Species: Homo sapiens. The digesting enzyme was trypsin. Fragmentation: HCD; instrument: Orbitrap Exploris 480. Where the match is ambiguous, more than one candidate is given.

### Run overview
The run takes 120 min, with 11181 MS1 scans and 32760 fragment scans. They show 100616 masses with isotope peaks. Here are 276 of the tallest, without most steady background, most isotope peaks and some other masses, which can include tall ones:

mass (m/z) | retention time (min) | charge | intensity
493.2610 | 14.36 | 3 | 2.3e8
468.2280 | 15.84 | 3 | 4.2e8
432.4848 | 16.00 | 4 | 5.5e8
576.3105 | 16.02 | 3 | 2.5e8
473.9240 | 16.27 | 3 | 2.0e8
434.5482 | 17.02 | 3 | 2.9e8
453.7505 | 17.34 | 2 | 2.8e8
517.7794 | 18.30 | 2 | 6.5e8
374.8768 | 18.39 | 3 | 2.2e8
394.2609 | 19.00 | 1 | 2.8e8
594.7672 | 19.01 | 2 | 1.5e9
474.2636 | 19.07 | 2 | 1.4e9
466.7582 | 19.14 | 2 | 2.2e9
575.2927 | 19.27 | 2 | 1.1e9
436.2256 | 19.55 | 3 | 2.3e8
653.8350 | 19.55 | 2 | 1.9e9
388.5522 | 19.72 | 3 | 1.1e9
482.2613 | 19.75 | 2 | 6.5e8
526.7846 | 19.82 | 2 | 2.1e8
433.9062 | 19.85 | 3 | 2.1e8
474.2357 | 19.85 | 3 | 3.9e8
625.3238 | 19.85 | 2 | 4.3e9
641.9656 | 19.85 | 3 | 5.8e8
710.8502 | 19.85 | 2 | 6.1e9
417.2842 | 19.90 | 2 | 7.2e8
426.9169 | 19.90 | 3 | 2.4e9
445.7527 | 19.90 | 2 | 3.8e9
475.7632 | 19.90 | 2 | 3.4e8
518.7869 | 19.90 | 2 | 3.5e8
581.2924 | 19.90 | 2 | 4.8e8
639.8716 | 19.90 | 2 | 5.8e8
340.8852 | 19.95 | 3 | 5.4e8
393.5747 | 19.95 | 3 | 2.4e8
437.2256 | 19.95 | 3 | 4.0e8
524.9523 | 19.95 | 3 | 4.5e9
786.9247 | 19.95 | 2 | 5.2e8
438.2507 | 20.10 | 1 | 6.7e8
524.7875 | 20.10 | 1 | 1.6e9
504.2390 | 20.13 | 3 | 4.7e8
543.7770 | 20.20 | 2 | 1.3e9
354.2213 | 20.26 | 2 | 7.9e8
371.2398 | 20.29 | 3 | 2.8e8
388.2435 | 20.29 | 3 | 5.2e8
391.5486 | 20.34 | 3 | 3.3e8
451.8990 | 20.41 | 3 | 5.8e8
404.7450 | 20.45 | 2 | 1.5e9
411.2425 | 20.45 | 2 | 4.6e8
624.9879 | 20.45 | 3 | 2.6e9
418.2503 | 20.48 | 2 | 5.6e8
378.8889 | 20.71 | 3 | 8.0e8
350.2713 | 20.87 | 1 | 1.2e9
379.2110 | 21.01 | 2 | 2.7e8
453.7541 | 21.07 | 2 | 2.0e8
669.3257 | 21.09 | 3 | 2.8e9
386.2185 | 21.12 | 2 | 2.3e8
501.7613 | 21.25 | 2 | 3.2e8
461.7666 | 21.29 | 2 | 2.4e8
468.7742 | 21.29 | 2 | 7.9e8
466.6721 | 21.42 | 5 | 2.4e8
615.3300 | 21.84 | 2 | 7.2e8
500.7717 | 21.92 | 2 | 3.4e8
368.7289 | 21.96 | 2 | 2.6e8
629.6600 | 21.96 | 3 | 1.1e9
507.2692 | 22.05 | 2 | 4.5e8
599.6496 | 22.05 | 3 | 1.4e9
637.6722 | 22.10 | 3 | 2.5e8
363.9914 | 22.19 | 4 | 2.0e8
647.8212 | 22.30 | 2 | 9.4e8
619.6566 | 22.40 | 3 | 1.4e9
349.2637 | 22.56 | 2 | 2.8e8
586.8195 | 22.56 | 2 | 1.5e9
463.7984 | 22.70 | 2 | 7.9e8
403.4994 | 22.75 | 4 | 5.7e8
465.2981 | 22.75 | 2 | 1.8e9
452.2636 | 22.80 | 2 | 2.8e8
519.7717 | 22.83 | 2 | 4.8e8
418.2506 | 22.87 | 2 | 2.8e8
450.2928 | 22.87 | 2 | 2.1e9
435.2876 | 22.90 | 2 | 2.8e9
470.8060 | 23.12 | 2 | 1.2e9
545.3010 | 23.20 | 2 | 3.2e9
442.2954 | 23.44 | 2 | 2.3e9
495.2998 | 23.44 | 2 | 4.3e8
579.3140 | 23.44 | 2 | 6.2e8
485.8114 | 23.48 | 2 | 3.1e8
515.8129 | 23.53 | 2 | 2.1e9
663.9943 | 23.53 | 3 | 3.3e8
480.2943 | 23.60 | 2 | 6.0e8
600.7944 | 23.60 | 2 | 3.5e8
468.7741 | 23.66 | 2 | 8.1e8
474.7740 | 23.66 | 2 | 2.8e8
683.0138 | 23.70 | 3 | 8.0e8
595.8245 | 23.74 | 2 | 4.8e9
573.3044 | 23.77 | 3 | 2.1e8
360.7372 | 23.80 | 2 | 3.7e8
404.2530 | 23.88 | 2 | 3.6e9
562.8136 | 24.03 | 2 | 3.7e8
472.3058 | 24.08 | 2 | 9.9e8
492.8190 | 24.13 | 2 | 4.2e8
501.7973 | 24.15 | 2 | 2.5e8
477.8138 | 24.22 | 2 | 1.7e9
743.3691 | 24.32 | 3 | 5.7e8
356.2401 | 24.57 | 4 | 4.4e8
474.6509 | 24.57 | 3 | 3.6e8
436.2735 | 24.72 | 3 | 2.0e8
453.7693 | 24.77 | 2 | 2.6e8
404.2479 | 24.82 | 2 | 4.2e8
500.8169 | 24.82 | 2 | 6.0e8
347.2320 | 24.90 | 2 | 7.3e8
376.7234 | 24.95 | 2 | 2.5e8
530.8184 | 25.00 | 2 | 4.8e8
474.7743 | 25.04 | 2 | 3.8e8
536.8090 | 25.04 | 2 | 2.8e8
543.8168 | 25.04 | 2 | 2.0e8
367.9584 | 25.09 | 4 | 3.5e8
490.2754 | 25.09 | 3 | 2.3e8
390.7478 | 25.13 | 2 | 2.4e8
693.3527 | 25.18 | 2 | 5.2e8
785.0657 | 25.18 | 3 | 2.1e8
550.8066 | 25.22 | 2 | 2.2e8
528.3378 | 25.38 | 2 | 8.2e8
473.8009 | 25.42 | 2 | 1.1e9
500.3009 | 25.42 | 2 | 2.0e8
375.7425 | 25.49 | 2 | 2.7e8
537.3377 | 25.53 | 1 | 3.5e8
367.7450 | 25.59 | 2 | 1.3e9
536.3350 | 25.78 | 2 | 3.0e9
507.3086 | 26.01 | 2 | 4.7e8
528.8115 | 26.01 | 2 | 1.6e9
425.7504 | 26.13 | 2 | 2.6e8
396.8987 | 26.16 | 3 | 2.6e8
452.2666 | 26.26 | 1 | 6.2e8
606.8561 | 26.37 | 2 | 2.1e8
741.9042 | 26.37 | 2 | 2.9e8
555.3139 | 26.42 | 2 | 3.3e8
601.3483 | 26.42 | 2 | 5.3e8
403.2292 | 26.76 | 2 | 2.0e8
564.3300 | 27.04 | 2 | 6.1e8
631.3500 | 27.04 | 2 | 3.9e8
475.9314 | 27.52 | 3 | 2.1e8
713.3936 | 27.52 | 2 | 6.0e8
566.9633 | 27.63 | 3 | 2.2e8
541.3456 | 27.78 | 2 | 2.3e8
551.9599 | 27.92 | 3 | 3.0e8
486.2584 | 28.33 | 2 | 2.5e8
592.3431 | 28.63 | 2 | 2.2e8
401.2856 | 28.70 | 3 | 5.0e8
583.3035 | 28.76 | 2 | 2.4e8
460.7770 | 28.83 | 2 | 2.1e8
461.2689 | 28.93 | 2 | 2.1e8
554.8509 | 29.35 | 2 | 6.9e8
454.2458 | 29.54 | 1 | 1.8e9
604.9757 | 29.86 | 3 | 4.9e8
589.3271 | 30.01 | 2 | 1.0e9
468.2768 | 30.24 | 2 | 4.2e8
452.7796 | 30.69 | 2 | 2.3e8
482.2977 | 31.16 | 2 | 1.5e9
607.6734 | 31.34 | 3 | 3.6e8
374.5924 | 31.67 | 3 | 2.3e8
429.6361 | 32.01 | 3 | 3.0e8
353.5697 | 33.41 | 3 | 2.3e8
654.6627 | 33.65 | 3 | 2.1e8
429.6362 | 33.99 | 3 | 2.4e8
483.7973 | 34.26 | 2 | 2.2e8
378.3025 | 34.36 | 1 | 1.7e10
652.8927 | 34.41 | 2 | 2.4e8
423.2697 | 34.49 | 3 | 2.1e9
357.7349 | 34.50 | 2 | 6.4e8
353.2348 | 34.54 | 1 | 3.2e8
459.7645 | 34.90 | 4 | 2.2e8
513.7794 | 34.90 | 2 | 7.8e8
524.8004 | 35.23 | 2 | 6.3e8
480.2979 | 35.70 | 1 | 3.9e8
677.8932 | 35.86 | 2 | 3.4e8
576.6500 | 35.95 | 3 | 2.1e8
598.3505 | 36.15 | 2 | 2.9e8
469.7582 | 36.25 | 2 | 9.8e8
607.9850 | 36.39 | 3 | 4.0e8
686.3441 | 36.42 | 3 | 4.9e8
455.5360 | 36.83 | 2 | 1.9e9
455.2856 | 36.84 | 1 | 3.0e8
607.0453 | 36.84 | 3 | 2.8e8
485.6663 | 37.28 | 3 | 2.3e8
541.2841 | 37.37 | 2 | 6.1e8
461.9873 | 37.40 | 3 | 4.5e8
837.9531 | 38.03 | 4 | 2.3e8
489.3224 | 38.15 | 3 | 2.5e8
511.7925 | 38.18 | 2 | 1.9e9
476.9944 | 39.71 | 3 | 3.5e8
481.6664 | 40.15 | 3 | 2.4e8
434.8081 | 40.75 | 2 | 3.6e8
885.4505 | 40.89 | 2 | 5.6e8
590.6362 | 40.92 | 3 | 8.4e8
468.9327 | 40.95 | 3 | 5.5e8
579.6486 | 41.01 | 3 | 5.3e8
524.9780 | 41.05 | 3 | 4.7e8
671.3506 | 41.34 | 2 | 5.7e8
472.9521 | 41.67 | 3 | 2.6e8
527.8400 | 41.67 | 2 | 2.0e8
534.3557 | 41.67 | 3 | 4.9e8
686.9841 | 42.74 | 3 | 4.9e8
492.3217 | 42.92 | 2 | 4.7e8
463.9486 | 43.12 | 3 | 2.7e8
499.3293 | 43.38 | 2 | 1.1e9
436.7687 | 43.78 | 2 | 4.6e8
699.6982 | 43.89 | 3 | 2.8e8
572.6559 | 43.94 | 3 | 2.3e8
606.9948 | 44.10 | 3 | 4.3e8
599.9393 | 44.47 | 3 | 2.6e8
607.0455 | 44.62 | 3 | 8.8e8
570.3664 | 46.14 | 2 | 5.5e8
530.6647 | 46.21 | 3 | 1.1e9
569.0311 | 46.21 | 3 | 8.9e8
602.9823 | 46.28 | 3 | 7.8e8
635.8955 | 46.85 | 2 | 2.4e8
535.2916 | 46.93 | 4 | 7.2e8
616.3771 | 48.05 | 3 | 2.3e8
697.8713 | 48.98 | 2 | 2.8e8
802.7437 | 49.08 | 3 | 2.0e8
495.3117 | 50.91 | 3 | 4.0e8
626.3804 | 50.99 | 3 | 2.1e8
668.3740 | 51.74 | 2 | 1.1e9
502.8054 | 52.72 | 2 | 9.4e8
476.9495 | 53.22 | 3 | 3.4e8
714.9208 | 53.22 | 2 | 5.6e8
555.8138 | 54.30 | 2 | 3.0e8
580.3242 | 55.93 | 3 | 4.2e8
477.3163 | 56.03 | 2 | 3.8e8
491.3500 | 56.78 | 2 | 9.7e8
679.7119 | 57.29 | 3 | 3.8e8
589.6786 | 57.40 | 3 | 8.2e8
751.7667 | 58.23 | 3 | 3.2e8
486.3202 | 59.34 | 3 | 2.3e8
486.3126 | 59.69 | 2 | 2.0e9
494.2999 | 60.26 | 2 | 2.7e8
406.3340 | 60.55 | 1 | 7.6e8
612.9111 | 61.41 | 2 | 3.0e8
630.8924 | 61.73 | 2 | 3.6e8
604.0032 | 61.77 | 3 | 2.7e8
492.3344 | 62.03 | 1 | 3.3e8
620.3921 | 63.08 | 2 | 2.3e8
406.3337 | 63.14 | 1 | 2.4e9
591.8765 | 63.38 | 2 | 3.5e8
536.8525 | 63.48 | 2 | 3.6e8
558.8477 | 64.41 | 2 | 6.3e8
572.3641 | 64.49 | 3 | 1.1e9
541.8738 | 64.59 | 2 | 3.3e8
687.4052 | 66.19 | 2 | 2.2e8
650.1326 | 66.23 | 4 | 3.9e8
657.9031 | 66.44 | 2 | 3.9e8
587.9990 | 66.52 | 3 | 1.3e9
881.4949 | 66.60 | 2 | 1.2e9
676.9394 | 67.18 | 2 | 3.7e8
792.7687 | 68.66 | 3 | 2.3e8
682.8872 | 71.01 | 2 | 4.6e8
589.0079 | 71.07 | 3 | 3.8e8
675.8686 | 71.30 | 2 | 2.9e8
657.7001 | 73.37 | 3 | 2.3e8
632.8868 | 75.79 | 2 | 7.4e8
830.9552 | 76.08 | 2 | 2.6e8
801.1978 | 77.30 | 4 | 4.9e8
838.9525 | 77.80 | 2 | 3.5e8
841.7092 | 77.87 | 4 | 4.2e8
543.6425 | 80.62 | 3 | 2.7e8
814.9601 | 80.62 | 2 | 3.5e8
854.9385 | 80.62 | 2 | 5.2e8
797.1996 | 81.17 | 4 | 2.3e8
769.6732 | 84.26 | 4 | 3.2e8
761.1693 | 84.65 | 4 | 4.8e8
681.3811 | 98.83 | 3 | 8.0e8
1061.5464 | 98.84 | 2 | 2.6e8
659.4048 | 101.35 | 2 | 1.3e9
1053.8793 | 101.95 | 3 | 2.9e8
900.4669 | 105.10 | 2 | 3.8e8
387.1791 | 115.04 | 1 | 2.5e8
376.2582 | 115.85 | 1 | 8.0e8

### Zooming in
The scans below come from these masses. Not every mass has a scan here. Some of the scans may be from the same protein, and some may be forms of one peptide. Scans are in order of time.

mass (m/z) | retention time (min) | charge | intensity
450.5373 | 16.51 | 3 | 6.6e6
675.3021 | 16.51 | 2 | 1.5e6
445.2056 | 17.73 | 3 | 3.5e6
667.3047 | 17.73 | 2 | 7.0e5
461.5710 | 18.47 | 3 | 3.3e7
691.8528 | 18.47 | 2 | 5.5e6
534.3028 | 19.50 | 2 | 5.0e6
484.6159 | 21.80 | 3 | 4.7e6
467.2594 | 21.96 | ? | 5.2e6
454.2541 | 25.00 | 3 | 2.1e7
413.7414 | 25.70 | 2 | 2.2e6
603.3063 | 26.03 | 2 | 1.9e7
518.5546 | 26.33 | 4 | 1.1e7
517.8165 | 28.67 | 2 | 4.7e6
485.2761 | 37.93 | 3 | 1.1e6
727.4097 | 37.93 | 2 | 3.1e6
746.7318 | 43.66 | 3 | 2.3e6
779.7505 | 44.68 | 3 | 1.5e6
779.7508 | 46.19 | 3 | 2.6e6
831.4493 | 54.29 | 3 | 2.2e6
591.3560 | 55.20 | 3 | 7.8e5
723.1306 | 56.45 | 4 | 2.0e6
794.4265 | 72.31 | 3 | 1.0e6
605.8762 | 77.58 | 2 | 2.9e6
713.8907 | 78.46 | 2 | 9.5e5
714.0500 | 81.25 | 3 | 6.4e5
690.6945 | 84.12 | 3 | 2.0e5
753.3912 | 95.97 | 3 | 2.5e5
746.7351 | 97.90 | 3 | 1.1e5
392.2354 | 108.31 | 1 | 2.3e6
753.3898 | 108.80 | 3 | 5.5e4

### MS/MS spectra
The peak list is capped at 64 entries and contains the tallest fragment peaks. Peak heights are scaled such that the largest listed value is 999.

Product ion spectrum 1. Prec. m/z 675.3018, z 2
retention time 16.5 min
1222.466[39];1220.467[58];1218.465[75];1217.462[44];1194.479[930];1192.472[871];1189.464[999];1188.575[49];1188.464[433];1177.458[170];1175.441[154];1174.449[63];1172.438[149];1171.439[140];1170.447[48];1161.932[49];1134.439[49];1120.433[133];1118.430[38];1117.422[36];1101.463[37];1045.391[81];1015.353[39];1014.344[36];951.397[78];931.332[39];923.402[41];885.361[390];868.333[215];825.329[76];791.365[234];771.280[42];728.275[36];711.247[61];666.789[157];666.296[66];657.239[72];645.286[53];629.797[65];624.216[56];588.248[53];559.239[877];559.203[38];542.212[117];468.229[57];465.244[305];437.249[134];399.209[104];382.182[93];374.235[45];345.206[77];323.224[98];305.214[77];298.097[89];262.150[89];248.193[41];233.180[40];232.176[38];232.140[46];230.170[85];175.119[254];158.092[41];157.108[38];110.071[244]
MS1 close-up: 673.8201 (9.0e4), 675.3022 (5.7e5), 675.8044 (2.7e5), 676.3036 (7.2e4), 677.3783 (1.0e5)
Fragment assignments:
175.119 y1
262.150 y2
399.209 y3
559.239 y4
885.361 y7
465.244 b1
791.365 b4
951.397 b5
588.248 b7(2+)
157.108 y1-H2O
158.092 y1-NH3
382.182 y3-NH3
542.212 y4-NH3
657.239 y5-NH3
771.280 y6-NH3
868.333 y7-NH3
437.249 a1
923.402 a5
666.296 parent-H2O(2+)
666.789 parent-NH3(2+)
624.216 internal-PNDC[Carbamidomethyl]H
711.247 internal-PNDC[Carbamidomethyl]HS
110.071 Imm-H
305.214 whole tag
What it could be:
1. [TMTpro]-C[Carbamidomethyl]PNDC[Carbamidomethyl]HSR [0.98]
Source protein: Tenascin (TNC, P24821)

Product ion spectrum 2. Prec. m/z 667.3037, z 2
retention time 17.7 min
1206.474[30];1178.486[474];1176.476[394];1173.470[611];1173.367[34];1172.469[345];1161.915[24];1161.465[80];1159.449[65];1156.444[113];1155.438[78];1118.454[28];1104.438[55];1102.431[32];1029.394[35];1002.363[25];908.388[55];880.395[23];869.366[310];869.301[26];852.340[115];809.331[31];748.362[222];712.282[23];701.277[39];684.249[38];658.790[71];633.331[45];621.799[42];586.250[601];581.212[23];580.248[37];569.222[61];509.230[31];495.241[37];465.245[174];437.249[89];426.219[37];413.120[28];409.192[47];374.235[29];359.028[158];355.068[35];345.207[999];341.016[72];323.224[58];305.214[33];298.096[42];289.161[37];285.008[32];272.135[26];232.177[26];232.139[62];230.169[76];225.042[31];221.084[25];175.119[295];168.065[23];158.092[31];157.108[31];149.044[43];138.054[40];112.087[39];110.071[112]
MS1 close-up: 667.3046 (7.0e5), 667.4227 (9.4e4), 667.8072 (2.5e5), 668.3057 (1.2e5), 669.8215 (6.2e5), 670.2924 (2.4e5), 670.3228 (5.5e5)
Fragment assignments:
175.119 y1
289.161 y2
426.219 y3
586.250 y4
701.277 y5
869.366 y7
465.245 b1
633.331 b3
748.362 b4
908.388 b5
580.248 b7(2+)
157.108 y1-H2O
158.092 y1-NH3
272.135 y2-NH3
409.192 y3-NH3
569.222 y4-NH3
684.249 y5-NH3
852.340 y7-NH3
437.249 a1
880.395 a5
658.790 parent-NH3(2+)
413.120 internal-DC[Carbamidomethyl]H
581.212 internal-PADC[Carbamidomethyl]H
110.071 Imm-H
112.087 Imm-R-NH3
305.214 whole tag
What it could be:
1. [TMTpro]-C[Carbamidomethyl]PADC[Carbamidomethyl]HNR [0.99]
Source protein: Tenascin (TNC, P24821)

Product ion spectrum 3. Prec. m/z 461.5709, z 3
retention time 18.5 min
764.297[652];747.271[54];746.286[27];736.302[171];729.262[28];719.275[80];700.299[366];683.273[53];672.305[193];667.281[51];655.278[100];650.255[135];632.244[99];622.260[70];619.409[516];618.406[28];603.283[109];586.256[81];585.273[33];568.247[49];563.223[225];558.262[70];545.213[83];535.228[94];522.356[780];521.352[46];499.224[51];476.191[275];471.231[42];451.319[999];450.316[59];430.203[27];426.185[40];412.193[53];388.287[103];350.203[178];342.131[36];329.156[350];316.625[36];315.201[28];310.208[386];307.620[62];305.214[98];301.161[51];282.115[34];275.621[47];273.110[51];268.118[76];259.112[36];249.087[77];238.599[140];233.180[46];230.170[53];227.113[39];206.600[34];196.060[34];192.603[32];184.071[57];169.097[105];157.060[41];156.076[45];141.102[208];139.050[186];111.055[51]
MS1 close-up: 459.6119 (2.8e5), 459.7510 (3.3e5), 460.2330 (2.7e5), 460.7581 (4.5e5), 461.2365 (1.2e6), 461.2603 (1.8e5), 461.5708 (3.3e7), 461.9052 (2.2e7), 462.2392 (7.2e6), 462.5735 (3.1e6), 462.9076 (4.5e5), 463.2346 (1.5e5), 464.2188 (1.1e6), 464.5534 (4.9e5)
Fragment assignments:
451.319 y1
522.356 y2
619.409 y3
310.208 y3(2+)
329.156 b3
476.191 b4
238.599 b4(2+)
563.223 b5
282.115 b5(2+)
650.255 b6
764.297 b7
156.076 b3-H2O(2+)
412.193 b4-CH4SO
499.224 b5-CH4SO
545.213 b5-H2O
273.110 b5-H2O(2+)
586.256 b6-CH4SO
632.244 b6-H2O
316.625 b6-H2O(2+)
700.299 b7-CH4SO
746.286 b7-H2O
747.271 b7-NH3
301.161 a3
535.228 a5
622.260 a6
736.302 a7
141.102 internal-PA-CO
169.097 internal-PA
305.214 whole tag
What it could be:
1. RGDM[Oxidation]SSNPAK[TMTpro] [0.99]
Source protein: Tenascin (TNC, P24821)

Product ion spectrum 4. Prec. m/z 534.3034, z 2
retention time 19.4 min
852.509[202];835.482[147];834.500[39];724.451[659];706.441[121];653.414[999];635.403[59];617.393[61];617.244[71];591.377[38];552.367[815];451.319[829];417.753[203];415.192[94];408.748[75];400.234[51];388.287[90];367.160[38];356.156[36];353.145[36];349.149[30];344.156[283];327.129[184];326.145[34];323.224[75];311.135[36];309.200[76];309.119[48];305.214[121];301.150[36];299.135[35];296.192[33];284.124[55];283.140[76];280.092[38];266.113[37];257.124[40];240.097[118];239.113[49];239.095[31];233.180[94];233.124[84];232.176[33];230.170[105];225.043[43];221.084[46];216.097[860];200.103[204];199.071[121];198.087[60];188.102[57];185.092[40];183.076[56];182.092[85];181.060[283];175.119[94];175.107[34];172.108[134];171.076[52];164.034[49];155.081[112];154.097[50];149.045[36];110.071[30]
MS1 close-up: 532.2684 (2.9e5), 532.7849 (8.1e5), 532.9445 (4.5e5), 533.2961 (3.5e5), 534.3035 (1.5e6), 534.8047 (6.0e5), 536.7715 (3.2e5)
Fragment assignments:
451.319 y1
552.367 y2
653.414 y3
724.451 y4
852.509 y5
216.097 b2
344.156 b3
415.192 b4
635.403 y3-H2O
706.441 y4-H2O
834.500 y5-H2O
835.482 y5-NH3
417.753 y5-H2O(2+)
198.087 b2-H2O
199.071 b2-NH3
326.145 b3-H2O
327.129 b3-NH3
188.102 a2
172.108 internal-QA-CO
200.103 internal-QA
257.124 internal-QQ
283.140 internal-QAT-H2O
301.150 internal-QAT
305.214 whole tag
What it could be:
1. SQQATTK[TMTpro] [0.99]
Source protein: Tenascin (TNC, P24821)

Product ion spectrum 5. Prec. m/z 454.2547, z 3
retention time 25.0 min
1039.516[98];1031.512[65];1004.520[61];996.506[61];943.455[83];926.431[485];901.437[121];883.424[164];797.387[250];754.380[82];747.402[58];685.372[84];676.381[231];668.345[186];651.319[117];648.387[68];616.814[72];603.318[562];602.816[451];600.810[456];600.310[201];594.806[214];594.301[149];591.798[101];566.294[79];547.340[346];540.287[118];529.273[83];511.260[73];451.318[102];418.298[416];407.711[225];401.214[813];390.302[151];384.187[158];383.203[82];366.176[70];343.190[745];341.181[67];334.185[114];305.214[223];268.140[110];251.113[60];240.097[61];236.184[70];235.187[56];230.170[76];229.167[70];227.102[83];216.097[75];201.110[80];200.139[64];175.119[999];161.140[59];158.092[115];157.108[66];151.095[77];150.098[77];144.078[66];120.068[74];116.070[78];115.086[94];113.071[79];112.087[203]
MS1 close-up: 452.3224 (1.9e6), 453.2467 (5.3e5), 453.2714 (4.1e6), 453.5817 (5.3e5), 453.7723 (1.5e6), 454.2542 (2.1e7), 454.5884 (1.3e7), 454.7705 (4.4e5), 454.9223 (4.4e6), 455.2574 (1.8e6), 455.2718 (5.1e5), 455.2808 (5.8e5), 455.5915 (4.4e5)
Fragment assignments:
175.119 y1
401.214 y3
201.110 y3(2+)
685.372 y5
343.190 y5(2+)
407.711 y6(2+)
943.455 y7
418.298 b1
547.340 b2
676.381 b3
157.108 y1-H2O
158.092 y1-NH3
383.203 y3-H2O
384.187 y3-NH3
540.287 y4-NH3
668.345 y5-NH3
334.185 y5-H2O(2+)
797.387 y6-NH3
926.431 y7-NH3
390.302 a1
648.387 a3
227.102 internal-PE
511.260 internal-EQRP
112.087 Imm-R-NH3
305.214 whole tag
What it could be:
1. [TMTpro]-LEEQRPER [0.99]
Source protein: Translationally-controlled tumor protein (TPT1, P13693) (or a close relative)

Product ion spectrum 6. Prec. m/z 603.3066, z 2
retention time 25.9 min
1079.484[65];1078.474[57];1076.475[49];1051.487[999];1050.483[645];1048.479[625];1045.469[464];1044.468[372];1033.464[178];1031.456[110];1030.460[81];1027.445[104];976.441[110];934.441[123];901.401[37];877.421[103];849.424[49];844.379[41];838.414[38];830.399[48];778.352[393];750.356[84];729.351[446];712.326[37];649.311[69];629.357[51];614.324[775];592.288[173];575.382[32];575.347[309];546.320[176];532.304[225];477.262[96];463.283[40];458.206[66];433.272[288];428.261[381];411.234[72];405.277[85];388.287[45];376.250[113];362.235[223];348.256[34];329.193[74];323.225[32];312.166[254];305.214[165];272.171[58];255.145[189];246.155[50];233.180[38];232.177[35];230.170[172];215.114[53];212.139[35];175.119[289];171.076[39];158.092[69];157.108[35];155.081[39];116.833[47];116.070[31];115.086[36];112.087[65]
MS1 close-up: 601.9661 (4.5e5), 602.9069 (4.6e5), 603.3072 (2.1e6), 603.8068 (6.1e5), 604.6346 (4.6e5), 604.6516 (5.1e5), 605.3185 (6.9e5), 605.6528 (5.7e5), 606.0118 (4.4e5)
Fragment assignments:
175.119 y1
272.171 y2
329.193 y3
428.261 y4
614.324 y6
729.351 y7
844.379 y8
362.235 b1
477.262 b2
592.288 b3
649.311 b4
778.352 b5
877.421 b6
934.441 b7
157.108 y1-H2O
158.092 y1-NH3
255.145 y2-NH3
312.166 y3-NH3
411.234 y4-NH3
712.326 y7-NH3
750.356 a5
849.424 a6
112.087 Imm-R-NH3
305.214 whole tag
What it could be:
1. [TMTpro]-GDDGEVGPR [0.99]
Source protein: Collagen alpha-1(V) chain (COL5A1, P20908)

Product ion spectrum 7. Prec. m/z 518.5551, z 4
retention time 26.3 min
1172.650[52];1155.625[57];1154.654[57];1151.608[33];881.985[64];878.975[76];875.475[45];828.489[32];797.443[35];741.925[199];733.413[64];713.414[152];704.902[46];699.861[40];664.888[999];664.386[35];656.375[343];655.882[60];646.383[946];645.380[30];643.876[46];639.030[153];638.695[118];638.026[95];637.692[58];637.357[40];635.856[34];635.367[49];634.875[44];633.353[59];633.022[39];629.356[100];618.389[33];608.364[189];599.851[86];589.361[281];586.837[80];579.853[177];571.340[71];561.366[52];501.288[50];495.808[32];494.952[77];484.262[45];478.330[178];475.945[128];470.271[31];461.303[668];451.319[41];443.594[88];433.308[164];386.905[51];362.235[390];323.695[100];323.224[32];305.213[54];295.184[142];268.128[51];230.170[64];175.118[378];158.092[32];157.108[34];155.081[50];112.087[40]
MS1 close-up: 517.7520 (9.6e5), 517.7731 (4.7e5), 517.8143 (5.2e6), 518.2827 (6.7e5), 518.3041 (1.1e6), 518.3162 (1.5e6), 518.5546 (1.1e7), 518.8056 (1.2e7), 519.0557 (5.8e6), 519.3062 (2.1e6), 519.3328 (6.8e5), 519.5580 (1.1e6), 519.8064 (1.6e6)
Fragment assignments:
175.118 y1
501.288 y4
495.808 y6(2+)
579.853 y8(2+)
386.905 y8(3+)
608.364 y9(2+)
664.888 y10(2+)
443.594 y10(3+)
713.414 y11(2+)
475.945 y11(3+)
741.925 y12(2+)
494.952 y12(3+)
362.235 b1
461.303 b2
589.361 b3
646.383 b4
157.108 y1-H2O
158.092 y1-NH3
484.262 y4-NH3
571.340 y8-NH3(2+)
599.851 y9-NH3(2+)
656.375 y10-NH3(2+)
704.902 y11-NH3(2+)
733.413 y12-NH3(2+)
797.443 y13-NH3(2+)
629.356 b4-NH3
433.308 a2
561.366 a3
618.389 a4
155.081 internal-GP
268.128 internal-GPP[Oxidation]
828.489 internal-P[Oxidation]GPAGK[TMTpro]
112.087 Imm-R-NH3
305.213 whole tag
What it could be:
1. [TMTpro]-GVQGPP[Oxidation]GPAGK[TMTpro]P[Oxidation]GRR [0.75]
Source protein: Collagen alpha-1(V) chain (COL5A1, P20908), if the peptide is right

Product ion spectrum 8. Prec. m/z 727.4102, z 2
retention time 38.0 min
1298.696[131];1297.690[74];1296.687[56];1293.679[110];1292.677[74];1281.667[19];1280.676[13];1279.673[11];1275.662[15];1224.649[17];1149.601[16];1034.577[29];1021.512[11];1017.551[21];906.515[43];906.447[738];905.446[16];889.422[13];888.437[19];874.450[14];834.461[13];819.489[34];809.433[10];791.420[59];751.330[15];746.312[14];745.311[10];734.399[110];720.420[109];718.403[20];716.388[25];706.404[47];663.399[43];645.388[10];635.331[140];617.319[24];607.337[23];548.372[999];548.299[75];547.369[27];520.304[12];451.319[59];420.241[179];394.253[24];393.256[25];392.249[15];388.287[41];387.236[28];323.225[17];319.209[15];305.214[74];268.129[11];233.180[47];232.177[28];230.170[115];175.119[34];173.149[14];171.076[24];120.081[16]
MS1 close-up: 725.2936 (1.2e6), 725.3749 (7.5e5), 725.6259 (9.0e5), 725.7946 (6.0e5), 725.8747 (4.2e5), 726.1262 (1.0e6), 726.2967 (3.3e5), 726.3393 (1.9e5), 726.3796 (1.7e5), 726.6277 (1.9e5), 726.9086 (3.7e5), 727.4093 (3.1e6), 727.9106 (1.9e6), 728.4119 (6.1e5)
Fragment assignments:
451.319 y1
548.372 y2
663.399 y3
720.420 y4
819.489 y5
906.515 y6
1034.577 y7
420.241 b1
548.299 b2
635.331 b3
734.399 b4
791.420 b5
906.447 b6
645.388 y3-H2O
1017.551 y7-NH3
617.319 b3-H2O
716.388 b4-H2O
888.437 b6-H2O
889.422 b6-NH3
392.249 a1
520.304 a2
607.337 a3
706.404 a4
718.403 parent-H2O(2+)
305.214 whole tag
What it could be:
1. [TMTpro]-DQSVGDPK[TMTpro] [0.99]
Source protein: Lysosome membrane protein 2 (SCARB2, Q14108)

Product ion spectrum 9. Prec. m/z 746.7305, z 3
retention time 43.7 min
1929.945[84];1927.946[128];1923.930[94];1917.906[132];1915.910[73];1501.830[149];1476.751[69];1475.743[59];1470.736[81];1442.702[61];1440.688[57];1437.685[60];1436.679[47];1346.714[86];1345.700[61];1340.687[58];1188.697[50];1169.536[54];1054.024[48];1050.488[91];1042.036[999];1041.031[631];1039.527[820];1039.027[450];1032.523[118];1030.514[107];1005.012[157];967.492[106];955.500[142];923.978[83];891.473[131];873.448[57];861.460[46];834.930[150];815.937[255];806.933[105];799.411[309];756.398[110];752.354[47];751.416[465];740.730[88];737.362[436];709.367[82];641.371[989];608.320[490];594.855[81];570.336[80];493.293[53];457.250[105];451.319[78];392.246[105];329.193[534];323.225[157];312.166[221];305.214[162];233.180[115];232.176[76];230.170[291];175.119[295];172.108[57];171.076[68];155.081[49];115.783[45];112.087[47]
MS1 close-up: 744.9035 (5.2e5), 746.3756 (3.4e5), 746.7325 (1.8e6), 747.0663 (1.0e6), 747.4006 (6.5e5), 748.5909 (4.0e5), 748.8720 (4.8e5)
Fragment assignments:
175.119 y1
329.193 y3
457.250 y4
570.336 y5
641.371 y6
756.398 y7
1188.697 y8
594.855 y8(2+)
1501.830 y11
751.416 y11(2+)
815.937 y12(2+)
873.448 y13(2+)
923.978 y14(2+)
392.246 b1
493.293 b2
608.320 b3
737.362 b4
1050.488 b7
799.411 b9(2+)
834.930 b10(2+)
891.473 b11(2+)
955.500 b12(2+)
312.166 y3-NH3
806.933 y12-H2O(2+)
709.367 a4
740.730 parent-H2O(3+)
155.081 internal-PG
861.460 internal-PSEK[TMTpro]D
112.087 Imm-R-NH3
305.214 whole tag
What it could be:
1. [TMTpro]-STDEPSEK[TMTpro]DALQPGR [0.99]
Source protein: Fructose-1,6-bisphosphatase 1 (FBP1, P09467)

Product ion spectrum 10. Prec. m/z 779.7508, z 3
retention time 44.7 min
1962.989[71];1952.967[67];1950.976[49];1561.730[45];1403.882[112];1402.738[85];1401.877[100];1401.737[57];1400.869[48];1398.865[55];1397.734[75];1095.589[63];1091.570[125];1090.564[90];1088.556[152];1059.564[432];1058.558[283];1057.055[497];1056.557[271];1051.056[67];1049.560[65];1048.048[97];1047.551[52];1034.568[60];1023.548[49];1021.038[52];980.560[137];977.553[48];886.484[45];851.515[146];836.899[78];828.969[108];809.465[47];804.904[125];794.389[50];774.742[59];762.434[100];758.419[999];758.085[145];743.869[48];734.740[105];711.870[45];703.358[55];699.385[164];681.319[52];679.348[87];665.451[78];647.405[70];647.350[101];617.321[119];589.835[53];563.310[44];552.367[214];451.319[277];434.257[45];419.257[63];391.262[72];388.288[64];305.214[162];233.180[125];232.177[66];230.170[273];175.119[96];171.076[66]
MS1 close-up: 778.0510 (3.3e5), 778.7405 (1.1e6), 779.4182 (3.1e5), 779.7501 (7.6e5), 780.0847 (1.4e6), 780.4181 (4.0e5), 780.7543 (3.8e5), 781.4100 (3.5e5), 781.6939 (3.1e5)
Fragment assignments:
451.319 y1
552.367 y2
665.451 y3
851.515 y5
980.560 y6
1095.589 y7
828.969 y9(2+)
886.484 y10(2+)
419.257 b1
681.319 b3
679.348 b6(2+)
743.869 b7(2+)
836.899 b9(2+)
617.321 b3-CH4SO
391.262 a1
758.419 parent-CH4SO(3+)
305.214 whole tag
What it could be:
1. [TMTpro]-NM[Oxidation]N[Deamidated]K[TMTpro]EDEGEITK[TMTpro] [0.99]
Source protein: Tenascin (TNC, P24821)

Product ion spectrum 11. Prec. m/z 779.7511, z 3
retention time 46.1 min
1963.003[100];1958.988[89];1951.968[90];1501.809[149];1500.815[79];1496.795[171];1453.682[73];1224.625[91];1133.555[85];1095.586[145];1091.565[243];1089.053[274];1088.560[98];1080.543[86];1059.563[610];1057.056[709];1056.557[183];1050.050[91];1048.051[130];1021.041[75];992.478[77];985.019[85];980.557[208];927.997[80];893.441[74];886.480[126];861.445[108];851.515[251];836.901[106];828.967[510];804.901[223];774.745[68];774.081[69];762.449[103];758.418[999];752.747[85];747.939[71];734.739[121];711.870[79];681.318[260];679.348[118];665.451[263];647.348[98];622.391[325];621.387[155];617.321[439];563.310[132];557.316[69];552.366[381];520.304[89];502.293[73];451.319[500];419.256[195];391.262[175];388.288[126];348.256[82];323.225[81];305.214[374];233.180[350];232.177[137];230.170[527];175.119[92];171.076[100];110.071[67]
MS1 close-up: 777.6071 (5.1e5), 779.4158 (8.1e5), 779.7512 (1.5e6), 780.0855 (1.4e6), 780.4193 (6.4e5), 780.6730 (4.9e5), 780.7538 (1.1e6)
The same precursor as scan 10. Recurring here: scan 10's y1, y2, y3, y5, y6, y7, y9(2+) and y10(2+).
Fragment assignments:
451.319 y1
552.366 y2
665.451 y3
851.515 y5
980.557 y6
1095.586 y7
1224.625 y8
828.967 y9(2+)
886.480 y10(2+)
419.256 b1
681.318 b3
557.316 b4(2+)
679.348 b6(2+)
836.901 b9(2+)
893.441 b10(2+)
502.293 b2-CH4SO
617.321 b3-CH4SO
391.262 a1
758.418 parent-CH4SO(3+)
774.081 parent-NH3(3+)
305.214 whole tag
What it could be:
1. [TMTpro]-NM[Oxidation]N[Deamidated]K[TMTpro]EDEGEITK[TMTpro] [0.99]
Source protein: Tenascin (TNC, P24821)

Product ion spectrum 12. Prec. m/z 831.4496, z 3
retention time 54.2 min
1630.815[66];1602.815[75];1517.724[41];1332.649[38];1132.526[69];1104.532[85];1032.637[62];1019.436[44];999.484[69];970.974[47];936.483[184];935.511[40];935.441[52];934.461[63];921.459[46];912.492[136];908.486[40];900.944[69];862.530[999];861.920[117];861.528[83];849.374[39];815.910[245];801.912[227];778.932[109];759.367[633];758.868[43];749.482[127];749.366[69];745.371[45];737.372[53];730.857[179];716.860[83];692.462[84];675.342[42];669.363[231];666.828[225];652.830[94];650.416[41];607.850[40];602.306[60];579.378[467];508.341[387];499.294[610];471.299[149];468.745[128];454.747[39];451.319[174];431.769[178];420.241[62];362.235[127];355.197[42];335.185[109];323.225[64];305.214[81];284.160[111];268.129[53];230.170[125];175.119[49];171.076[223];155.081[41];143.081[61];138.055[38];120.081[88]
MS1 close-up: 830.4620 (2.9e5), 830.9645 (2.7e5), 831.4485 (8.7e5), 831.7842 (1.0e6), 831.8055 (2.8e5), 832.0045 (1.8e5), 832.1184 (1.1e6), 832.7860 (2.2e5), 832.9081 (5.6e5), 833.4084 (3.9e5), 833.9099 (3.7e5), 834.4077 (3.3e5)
Fragment assignments:
451.319 y1
508.341 y2
579.378 y3
692.462 y4
749.482 y5
862.530 y6
431.769 y6(2+)
1032.637 y8
778.932 y13(2+)
912.492 y16(2+)
362.235 b1
499.294 b2
669.363 b4
335.185 b4(2+)
936.483 b7
468.745 b7(2+)
602.306 b10(2+)
1332.649 b11
666.828 b11(2+)
730.857 b12(2+)
1517.724 b13
759.367 b13(2+)
1630.815 b14
815.910 b14(2+)
900.944 b16(2+)
471.299 a2
908.486 a7
1602.815 a14
143.081 internal-P[Oxidation]G-CO
155.081 internal-GP
171.076 internal-P[Oxidation]G
268.129 internal-P[Oxidation]GP
284.160 internal-GLP[Oxidation]
355.197 internal-P[Oxidation]GLA
305.214 whole tag
What it could be:
1. [TMTpro]-GHP[Oxidation]GPP[Oxidation]GPP[Oxidation]GEQGLP[Oxidation]GLAGK[TMTpro] [0.65]
Source protein: Collagen alpha-1(V) chain (COL5A1, P20908), if the peptide is right

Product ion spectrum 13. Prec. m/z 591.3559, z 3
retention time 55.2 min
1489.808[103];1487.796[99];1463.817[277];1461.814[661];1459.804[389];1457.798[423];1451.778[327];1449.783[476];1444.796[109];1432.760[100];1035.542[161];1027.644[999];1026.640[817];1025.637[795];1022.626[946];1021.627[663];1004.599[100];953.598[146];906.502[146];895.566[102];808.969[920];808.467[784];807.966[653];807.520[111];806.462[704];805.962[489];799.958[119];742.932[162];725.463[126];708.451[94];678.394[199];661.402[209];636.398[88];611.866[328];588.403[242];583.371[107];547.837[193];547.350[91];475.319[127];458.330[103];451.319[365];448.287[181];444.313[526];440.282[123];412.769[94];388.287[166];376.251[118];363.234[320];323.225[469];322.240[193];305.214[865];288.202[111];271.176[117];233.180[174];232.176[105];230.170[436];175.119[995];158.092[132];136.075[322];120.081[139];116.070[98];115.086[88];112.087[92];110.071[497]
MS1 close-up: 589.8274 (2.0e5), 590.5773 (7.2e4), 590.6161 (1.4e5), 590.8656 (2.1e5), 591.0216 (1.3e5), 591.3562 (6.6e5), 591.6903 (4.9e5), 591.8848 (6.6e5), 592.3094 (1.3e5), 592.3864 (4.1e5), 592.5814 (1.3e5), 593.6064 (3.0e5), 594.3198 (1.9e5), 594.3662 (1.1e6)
Fragment assignments:
175.119 y1
288.202 y2
678.394 y5
906.502 y7
1035.542 y8
547.837 b4(2+)
611.866 b5(2+)
661.402 b6(2+)
742.932 b7(2+)
158.092 y1-NH3
271.176 y2-NH3
112.087 Imm-R-NH3
136.075 Imm-Y
305.214 whole tag
What it could be:
1. [TMTpro]-K[TMTpro]EVEQVYLR [0.99]
Source protein: Meteorin-like protein (METRNL, Q641Q3)

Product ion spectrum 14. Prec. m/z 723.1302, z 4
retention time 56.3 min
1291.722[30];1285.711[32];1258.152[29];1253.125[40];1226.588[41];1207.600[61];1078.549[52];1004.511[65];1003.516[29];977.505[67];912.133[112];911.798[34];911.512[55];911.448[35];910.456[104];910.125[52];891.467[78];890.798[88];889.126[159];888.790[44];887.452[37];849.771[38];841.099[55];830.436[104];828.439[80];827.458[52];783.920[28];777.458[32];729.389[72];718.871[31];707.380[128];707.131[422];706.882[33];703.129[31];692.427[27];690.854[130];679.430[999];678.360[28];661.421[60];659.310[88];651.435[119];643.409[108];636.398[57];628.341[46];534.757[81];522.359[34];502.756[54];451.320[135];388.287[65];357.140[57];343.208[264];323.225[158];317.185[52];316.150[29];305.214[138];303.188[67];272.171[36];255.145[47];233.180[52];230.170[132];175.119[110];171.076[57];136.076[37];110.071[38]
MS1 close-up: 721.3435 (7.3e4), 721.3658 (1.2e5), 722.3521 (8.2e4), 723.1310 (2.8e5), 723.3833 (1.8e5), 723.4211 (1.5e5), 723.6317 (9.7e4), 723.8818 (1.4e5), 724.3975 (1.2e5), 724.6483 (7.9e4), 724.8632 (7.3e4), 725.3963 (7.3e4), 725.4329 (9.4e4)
Fragment assignments:
175.119 y1
272.171 y2
343.208 y3
628.341 y6
729.389 y7
830.436 y8
977.505 y9
1078.549 y10
827.458 y12(2+)
911.512 y14(2+)
317.185 b3(2+)
534.757 b7(2+)
849.771 b18(3+)
255.145 y2-NH3
1004.511 b7-CH4SO
707.131 parent-CH4SO(4+)
718.871 parent-NH3(4+)
305.214 whole tag
707.380 parent-CH4SO(4+) isotope
What it could be:
1. [TMTpro]-RGDM[Oxidation]SSNPAK[TMTpro]E[Methyl]TFTTGLDAPR [0.80]
Source protein: Tenascin (TNC, P24821), if the peptide is right

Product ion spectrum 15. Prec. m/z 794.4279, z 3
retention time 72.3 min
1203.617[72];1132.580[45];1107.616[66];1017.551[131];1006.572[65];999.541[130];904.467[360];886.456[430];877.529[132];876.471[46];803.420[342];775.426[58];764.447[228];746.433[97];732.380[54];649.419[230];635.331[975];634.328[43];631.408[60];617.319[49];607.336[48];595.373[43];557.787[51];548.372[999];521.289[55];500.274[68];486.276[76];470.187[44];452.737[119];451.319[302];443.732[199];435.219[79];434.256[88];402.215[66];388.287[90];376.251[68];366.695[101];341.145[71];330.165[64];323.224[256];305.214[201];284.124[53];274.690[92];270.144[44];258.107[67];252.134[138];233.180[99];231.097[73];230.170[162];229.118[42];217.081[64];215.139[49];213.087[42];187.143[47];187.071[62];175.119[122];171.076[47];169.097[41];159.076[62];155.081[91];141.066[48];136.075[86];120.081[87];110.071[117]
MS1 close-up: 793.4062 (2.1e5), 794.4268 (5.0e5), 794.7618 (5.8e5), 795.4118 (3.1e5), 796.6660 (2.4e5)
Fragment assignments:
451.319 y1
548.372 y2
274.690 y2(2+)
649.419 y3
764.447 y4
877.529 y5
1006.572 y6
1107.616 y7
434.256 b1
521.289 b2
635.331 b3
732.380 b4
803.420 b5
904.467 b6
1017.551 b7
1132.580 b8
1203.617 b9
631.408 y3-H2O
746.433 y4-H2O
617.319 b3-H2O
886.456 b6-H2O
999.541 b7-H2O
607.336 a3
775.426 a5
876.471 a6
159.076 internal-N[Deamidated]A-CO
169.097 internal-PA
187.071 internal-N[Deamidated]A
187.143 internal-TI-CO
213.087 internal-TE-H2O
215.139 internal-TI
217.081 internal-DT
229.118 internal-IN[Deamidated]
231.097 internal-TE
252.134 internal-PAT-H2O
258.107 internal-N[Deamidated]AA
270.144 internal-PAT
330.165 internal-TIN[Deamidated]
305.214 whole tag
What it could be:
1. [TMTpro]-ESNPATIN[Deamidated]AATELDTPK[TMTpro] [0.98]
Source protein: Tenascin (TNC, P24821)

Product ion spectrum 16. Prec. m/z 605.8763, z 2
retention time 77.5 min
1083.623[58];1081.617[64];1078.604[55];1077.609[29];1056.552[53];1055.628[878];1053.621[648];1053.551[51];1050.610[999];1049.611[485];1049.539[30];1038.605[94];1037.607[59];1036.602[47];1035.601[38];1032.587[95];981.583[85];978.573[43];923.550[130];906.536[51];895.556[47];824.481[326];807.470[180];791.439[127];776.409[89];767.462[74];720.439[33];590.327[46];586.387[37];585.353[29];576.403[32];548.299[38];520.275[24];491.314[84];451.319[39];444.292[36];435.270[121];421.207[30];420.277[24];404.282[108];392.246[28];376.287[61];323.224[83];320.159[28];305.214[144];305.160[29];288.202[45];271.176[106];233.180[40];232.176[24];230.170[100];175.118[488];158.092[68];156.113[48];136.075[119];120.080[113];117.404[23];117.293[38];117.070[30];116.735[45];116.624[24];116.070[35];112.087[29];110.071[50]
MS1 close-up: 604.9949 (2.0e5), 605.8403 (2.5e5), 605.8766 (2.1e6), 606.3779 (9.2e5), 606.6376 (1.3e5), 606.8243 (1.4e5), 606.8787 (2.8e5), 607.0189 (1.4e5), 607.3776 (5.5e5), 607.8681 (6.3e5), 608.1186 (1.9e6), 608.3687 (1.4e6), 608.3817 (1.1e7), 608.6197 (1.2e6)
Fragment assignments:
175.118 y1
288.202 y2
444.292 y4
720.439 y6
807.470 y7
404.282 b1
491.314 b2
767.462 b4
824.481 b5
923.550 b6
158.092 y1-NH3
271.176 y2-NH3
590.327 y5-NH3
586.387 b3-H2O
376.287 a1
576.403 a3
895.556 a6
320.159 internal-YGV
421.207 internal-SIYG
112.087 Imm-R-NH3
136.075 Imm-Y
305.214 whole tag
What it could be:
1. [TMTpro]-VSIYGVIR [0.99]
Source protein: Tenascin (TNC, P24821)

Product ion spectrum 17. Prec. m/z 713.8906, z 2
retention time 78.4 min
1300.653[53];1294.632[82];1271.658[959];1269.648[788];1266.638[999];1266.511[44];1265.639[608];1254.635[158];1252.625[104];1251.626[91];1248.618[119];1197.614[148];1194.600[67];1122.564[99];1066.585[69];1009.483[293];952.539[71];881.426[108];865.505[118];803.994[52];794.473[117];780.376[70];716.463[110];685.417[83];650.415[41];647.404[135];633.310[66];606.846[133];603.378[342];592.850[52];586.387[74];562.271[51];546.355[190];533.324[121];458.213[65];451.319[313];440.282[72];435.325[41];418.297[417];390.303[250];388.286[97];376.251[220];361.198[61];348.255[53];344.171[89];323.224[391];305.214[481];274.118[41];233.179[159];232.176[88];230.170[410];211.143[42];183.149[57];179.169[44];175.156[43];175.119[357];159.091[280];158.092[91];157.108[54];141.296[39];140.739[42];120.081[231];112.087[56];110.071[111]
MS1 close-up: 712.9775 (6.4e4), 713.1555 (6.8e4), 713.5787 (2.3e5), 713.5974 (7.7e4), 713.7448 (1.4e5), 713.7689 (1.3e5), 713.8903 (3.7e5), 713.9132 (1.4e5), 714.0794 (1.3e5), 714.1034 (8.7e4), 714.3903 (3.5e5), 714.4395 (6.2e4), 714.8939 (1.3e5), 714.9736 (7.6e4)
Fragment assignments:
175.119 y1
361.198 y2
562.271 y4
633.310 y5
780.376 y6
881.426 y7
1009.483 y8
418.297 b1
546.355 b2
647.404 b3
794.473 b4
865.505 b5
952.539 b6
1066.585 b7
157.108 y1-H2O
158.092 y1-NH3
344.171 y2-NH3
458.213 y3-NH3
390.303 a1
112.087 Imm-R-NH3
120.081 Imm-F
159.091 Imm-W
305.214 whole tag
What it could be:
1. [TMTpro]-LQTFASNWR [0.99]
Source protein: Pro-cathepsin H (CTSH, P09668)

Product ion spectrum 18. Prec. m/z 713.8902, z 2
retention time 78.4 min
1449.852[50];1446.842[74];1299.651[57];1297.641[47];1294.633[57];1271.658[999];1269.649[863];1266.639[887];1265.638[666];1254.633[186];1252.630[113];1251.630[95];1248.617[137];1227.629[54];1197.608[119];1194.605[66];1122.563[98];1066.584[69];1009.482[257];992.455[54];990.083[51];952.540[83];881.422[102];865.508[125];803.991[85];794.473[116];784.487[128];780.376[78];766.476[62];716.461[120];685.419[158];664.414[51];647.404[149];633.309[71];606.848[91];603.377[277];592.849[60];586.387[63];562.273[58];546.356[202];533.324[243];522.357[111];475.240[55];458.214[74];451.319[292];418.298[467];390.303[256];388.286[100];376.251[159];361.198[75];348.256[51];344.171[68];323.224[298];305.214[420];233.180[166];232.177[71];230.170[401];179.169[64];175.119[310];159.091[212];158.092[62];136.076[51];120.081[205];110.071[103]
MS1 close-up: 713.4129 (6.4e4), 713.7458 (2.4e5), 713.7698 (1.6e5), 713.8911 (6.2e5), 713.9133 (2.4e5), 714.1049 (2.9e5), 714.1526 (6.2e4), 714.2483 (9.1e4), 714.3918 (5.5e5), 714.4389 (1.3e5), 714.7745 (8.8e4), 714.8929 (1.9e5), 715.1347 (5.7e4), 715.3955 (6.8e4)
Same precursor as scan 17 and at about the same time. The peaks in common include that scan's b7, y1, y2, y4, y5, y6, y7 and y8.
Fragment assignments:
175.119 y1
361.198 y2
475.240 y3
562.273 y4
633.309 y5
780.376 y6
881.422 y7
1009.482 y8
418.298 b1
546.356 b2
647.404 b3
794.473 b4
865.508 b5
952.540 b6
1066.584 b7
158.092 y1-NH3
344.171 y2-NH3
458.214 y3-NH3
992.455 y8-NH3
390.303 a1
766.476 a4
120.081 Imm-F
159.091 Imm-W
305.214 whole tag
What it could be:
1. [TMTpro]-LQTFASNWR [0.99]
Source protein: Pro-cathepsin H (CTSH, P09668)

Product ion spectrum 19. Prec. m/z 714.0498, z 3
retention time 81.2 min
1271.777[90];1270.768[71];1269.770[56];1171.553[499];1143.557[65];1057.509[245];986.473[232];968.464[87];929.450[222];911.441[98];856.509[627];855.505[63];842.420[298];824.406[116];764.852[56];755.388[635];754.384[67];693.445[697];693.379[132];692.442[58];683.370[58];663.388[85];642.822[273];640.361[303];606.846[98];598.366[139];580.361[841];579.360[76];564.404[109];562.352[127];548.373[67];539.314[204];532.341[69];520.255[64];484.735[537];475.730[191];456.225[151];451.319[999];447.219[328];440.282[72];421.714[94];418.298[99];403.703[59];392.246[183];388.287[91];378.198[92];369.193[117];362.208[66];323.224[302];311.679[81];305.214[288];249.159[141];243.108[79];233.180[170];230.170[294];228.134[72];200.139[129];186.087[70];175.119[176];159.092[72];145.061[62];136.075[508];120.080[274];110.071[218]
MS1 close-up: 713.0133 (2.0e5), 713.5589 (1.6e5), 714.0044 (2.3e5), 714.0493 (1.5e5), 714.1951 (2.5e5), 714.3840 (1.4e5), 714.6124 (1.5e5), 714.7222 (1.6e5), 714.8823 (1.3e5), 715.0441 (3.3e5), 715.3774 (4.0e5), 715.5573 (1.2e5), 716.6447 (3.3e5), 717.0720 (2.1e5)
Fragment assignments:
451.319 y1
580.361 y2
693.445 y3
856.509 y4
693.379 y10(2+)
392.246 b1
539.314 b2
640.361 b3
755.388 b4
842.420 b5
929.450 b6
986.473 b7
1057.509 b8
1171.553 b9
562.352 y2-H2O
824.406 b5-H2O
911.441 b6-H2O
968.464 b7-H2O
1143.557 a9
145.061 internal-SG
186.087 internal-AN
200.139 internal-NI-CO
228.134 internal-NI
243.108 internal-GAN
120.080 Imm-F
136.075 Imm-Y
305.214 whole tag
What it could be:
1. [TMTpro]-SFTDSSGANIYLEK[TMTpro] [0.99]
Source protein: Meteorin-like protein (METRNL, Q641Q3)

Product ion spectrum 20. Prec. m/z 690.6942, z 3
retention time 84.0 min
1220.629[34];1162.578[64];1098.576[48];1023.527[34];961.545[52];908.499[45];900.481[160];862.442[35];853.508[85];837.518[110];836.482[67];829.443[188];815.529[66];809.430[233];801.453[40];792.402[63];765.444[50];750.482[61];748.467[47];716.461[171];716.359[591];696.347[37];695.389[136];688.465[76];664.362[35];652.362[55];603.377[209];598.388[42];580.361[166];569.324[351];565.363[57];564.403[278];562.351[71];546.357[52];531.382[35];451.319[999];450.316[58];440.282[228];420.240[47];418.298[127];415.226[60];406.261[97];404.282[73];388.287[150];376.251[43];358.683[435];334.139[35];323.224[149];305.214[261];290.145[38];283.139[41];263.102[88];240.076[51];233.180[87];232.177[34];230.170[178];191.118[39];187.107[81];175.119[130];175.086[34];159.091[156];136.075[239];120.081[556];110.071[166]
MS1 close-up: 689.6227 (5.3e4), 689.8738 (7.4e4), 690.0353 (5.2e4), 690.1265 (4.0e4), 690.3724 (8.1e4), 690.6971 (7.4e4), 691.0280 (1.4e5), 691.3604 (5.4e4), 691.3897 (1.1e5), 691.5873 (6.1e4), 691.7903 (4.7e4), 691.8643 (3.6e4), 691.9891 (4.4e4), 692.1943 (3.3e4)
Fragment assignments:
451.319 y1
580.361 y2
695.389 y3
809.430 y4
908.499 y5
1023.527 y6
406.261 b1
569.324 b2
716.359 b3
829.443 b4
900.481 b5
1162.578 b7
562.351 y2-H2O
792.402 y4-NH3
652.362 b3-CH4SO
765.444 b4-CH4SO
836.482 b5-CH4SO
1098.576 b7-CH4SO
801.453 a4
263.102 internal-FD
334.139 internal-AFD
120.081 Imm-F
136.075 Imm-Y
305.214 whole tag
What it could be:
1. [TMTpro]-TYM[Oxidation]LAFDVNDEK[TMTpro] [0.99]
Source protein: Alpha-1-acid glycoprotein 1 (ORM1, P02763)

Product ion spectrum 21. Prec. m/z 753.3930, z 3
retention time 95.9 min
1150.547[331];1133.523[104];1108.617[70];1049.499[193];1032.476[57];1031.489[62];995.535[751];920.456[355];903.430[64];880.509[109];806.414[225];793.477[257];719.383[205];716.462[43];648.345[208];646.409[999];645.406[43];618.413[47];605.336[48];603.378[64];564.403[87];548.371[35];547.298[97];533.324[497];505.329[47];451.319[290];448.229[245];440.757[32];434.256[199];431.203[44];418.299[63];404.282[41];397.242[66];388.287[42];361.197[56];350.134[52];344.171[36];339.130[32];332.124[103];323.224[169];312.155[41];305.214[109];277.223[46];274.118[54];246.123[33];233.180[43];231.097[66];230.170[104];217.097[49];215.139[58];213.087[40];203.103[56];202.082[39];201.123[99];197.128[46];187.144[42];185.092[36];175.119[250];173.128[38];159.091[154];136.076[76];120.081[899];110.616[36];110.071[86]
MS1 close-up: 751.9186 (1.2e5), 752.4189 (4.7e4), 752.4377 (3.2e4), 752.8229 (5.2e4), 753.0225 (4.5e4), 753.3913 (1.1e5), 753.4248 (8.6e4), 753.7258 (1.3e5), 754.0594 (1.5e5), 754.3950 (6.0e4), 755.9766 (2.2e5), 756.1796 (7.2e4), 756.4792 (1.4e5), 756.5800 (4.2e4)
Fragment assignments:
175.119 y1
361.197 y2
448.229 y3
547.298 y4
648.345 y5
719.383 y6
806.414 y7
920.456 y8
1049.499 y9
1150.547 y10
434.256 b1
533.324 b2
646.409 b3
793.477 b4
880.509 b5
995.535 b6
1108.617 b7
344.171 y2-NH3
431.203 y3-NH3
903.430 y8-NH3
1031.489 y9-H2O
1032.476 y9-NH3
1133.523 y10-NH3
505.329 a2
618.413 a3
173.128 internal-TV-CO
187.144 internal-IT-CO
197.128 internal-IT-H2O
201.123 internal-TV
202.082 internal-NS
203.103 internal-TE-CO
213.087 internal-TE-H2O
215.139 internal-IT
231.097 internal-TE
246.123 internal-SW-CO
274.118 internal-SW
332.124 internal-FSD-H2O
350.134 internal-FSD
120.081 Imm-F
159.091 Imm-W
305.214 whole tag
What it could be:
1. [TMTpro]-EVIFSDITENSATVSWR [0.99]
Source protein: Tenascin (TNC, P24821)

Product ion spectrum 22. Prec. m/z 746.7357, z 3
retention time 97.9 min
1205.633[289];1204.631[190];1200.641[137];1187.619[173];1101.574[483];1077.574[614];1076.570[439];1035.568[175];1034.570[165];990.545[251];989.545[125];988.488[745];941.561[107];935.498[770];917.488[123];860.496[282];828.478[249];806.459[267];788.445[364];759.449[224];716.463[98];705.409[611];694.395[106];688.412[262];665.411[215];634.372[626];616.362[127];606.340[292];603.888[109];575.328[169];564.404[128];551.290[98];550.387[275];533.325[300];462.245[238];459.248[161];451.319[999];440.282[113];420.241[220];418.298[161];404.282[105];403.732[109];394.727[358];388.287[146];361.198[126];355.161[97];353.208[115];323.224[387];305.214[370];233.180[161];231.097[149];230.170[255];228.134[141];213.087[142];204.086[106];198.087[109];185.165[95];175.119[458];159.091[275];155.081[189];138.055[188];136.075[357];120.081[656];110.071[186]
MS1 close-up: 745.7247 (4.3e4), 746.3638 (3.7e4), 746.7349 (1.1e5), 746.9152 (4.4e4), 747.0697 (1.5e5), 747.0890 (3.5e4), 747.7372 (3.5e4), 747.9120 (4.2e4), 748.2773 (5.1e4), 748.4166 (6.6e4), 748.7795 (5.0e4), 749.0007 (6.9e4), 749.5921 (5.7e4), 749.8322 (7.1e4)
Fragment assignments:
175.119 y1
361.198 y2
462.245 y3
575.328 y4
688.412 y5
759.449 y6
860.496 y7
989.545 y8
1076.570 y9
1204.631 y10
420.241 b1
533.325 b2
634.372 b3
705.409 b4
806.459 b5
935.498 b6
1034.570 b7
616.362 b3-H2O
788.445 b5-H2O
917.488 b6-H2O
159.091 Imm-W
305.214 whole tag
1035.568 b7 isotope
What it could be:
1. [TMTpro]-DLTATEVQSETALLTWR [0.99]
Source protein: Tenascin (TNC, P24821)

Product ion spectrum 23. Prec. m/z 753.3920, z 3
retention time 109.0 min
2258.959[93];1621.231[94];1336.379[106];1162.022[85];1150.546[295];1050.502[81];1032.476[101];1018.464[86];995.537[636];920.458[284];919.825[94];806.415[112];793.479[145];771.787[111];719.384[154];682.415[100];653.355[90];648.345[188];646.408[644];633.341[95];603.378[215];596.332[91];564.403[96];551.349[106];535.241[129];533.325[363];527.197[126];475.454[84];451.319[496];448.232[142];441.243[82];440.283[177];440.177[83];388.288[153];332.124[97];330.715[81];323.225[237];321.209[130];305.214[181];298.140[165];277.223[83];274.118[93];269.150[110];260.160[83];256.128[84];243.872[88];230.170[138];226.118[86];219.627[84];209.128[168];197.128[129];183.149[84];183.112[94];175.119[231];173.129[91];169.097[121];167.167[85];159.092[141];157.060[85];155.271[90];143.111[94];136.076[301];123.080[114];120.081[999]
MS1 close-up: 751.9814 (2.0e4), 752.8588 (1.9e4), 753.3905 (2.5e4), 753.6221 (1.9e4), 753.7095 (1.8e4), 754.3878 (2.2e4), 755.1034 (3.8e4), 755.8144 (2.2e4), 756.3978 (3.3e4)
Same precursor as scan 21, but 13 min later. Shared peaks include that scan's b6, y1, y3, y5, y6, y7, y8 and y10.
Fragment assignments:
175.119 y1
448.232 y3
648.345 y5
719.384 y6
806.415 y7
920.458 y8
1150.546 y10
533.325 b2
646.408 b3
793.479 b4
995.537 b6
1032.476 y9-NH3
274.118 internal-SW
120.081 Imm-F
159.092 Imm-W
305.214 whole tag
What it could be:
1. [TMTpro]-EVIFSDITENSATVSWR [0.99]
Source protein: Tenascin (TNC, P24821)

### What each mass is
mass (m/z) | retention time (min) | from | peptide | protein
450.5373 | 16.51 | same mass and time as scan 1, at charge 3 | [TMTpro]-C[Carbamidomethyl]PNDC[Carbamidomethyl]HSR | TNC
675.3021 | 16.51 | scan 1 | [TMTpro]-C[Carbamidomethyl]PNDC[Carbamidomethyl]HSR | TNC
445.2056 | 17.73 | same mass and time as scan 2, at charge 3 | [TMTpro]-C[Carbamidomethyl]PADC[Carbamidomethyl]HNR | TNC
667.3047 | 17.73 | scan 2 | [TMTpro]-C[Carbamidomethyl]PADC[Carbamidomethyl]HNR | TNC
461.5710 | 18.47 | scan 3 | RGDM[Oxidation]SSNPAK[TMTpro] | TNC
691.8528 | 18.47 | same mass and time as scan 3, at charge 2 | RGDM[Oxidation]SSNPAK[TMTpro] | TNC
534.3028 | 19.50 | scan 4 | SQQATTK[TMTpro] | TNC
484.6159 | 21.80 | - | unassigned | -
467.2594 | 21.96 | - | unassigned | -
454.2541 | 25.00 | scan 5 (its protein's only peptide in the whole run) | [TMTpro]-LEEQRPER | TPT1 (or a close relative) (rests on one peptide)
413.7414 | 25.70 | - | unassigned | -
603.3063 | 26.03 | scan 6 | [TMTpro]-GDDGEVGPR | COL5A1
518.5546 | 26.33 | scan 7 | [TMTpro]-GVQGPP[Oxidation]GPAGK[TMTpro]P[Oxidation]GRR (uncertain) | COL5A1, if the peptide is right
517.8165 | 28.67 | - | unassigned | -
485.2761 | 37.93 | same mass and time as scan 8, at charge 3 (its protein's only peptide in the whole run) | [TMTpro]-DQSVGDPK[TMTpro] | SCARB2 (rests on one peptide)
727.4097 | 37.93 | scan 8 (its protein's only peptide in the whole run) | [TMTpro]-DQSVGDPK[TMTpro] | SCARB2 (rests on one peptide)
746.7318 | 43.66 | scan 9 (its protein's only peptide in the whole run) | [TMTpro]-STDEPSEK[TMTpro]DALQPGR | FBP1 (rests on one peptide)
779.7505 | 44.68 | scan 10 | [TMTpro]-NM[Oxidation]N[Deamidated]K[TMTpro]EDEGEITK[TMTpro] | TNC
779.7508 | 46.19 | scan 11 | [TMTpro]-NM[Oxidation]N[Deamidated]K[TMTpro]EDEGEITK[TMTpro] | TNC
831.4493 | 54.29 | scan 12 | [TMTpro]-GHP[Oxidation]GPP[Oxidation]GPP[Oxidation]GEQGLP[Oxidation]GLAGK[TMTpro] (uncertain) | COL5A1, if the peptide is right
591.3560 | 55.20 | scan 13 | [TMTpro]-K[TMTpro]EVEQVYLR | METRNL
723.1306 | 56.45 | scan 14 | [TMTpro]-RGDM[Oxidation]SSNPAK[TMTpro]E[Methyl]TFTTGLDAPR (uncertain) | TNC, if the peptide is right
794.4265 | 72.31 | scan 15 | [TMTpro]-ESNPATIN[Deamidated]AATELDTPK[TMTpro] | TNC
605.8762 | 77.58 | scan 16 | [TMTpro]-VSIYGVIR | TNC
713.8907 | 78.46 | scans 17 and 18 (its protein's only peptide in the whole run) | [TMTpro]-LQTFASNWR | CTSH (rests on one peptide)
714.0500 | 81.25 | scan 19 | [TMTpro]-SFTDSSGANIYLEK[TMTpro] | METRNL
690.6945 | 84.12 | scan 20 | [TMTpro]-TYM[Oxidation]LAFDVNDEK[TMTpro] | ORM1
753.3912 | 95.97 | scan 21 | [TMTpro]-EVIFSDITENSATVSWR | TNC
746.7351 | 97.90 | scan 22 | [TMTpro]-DLTATEVQSETALLTWR | TNC
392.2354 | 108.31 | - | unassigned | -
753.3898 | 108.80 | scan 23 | [TMTpro]-EVIFSDITENSATVSWR | TNC

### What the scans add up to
- Scans 1, 2, 3, 4, 10, 11, 15, 16, 21, 22 and 23: 9 peptides of Tenascin (TNC, P24821). These scans cover residues 377-384, 439-446, 748-759, 877-886, 943-949, 973-989, 1415-1422, 1715-1731 and 1892-1908 of its 2201 residues. Scan 14 may belong here too.
- Scans 13 and 19: 2 peptides of Meteorin-like protein (METRNL, Q641Q3). These scans cover residues 66-74 and 110-123 of its 311 residues.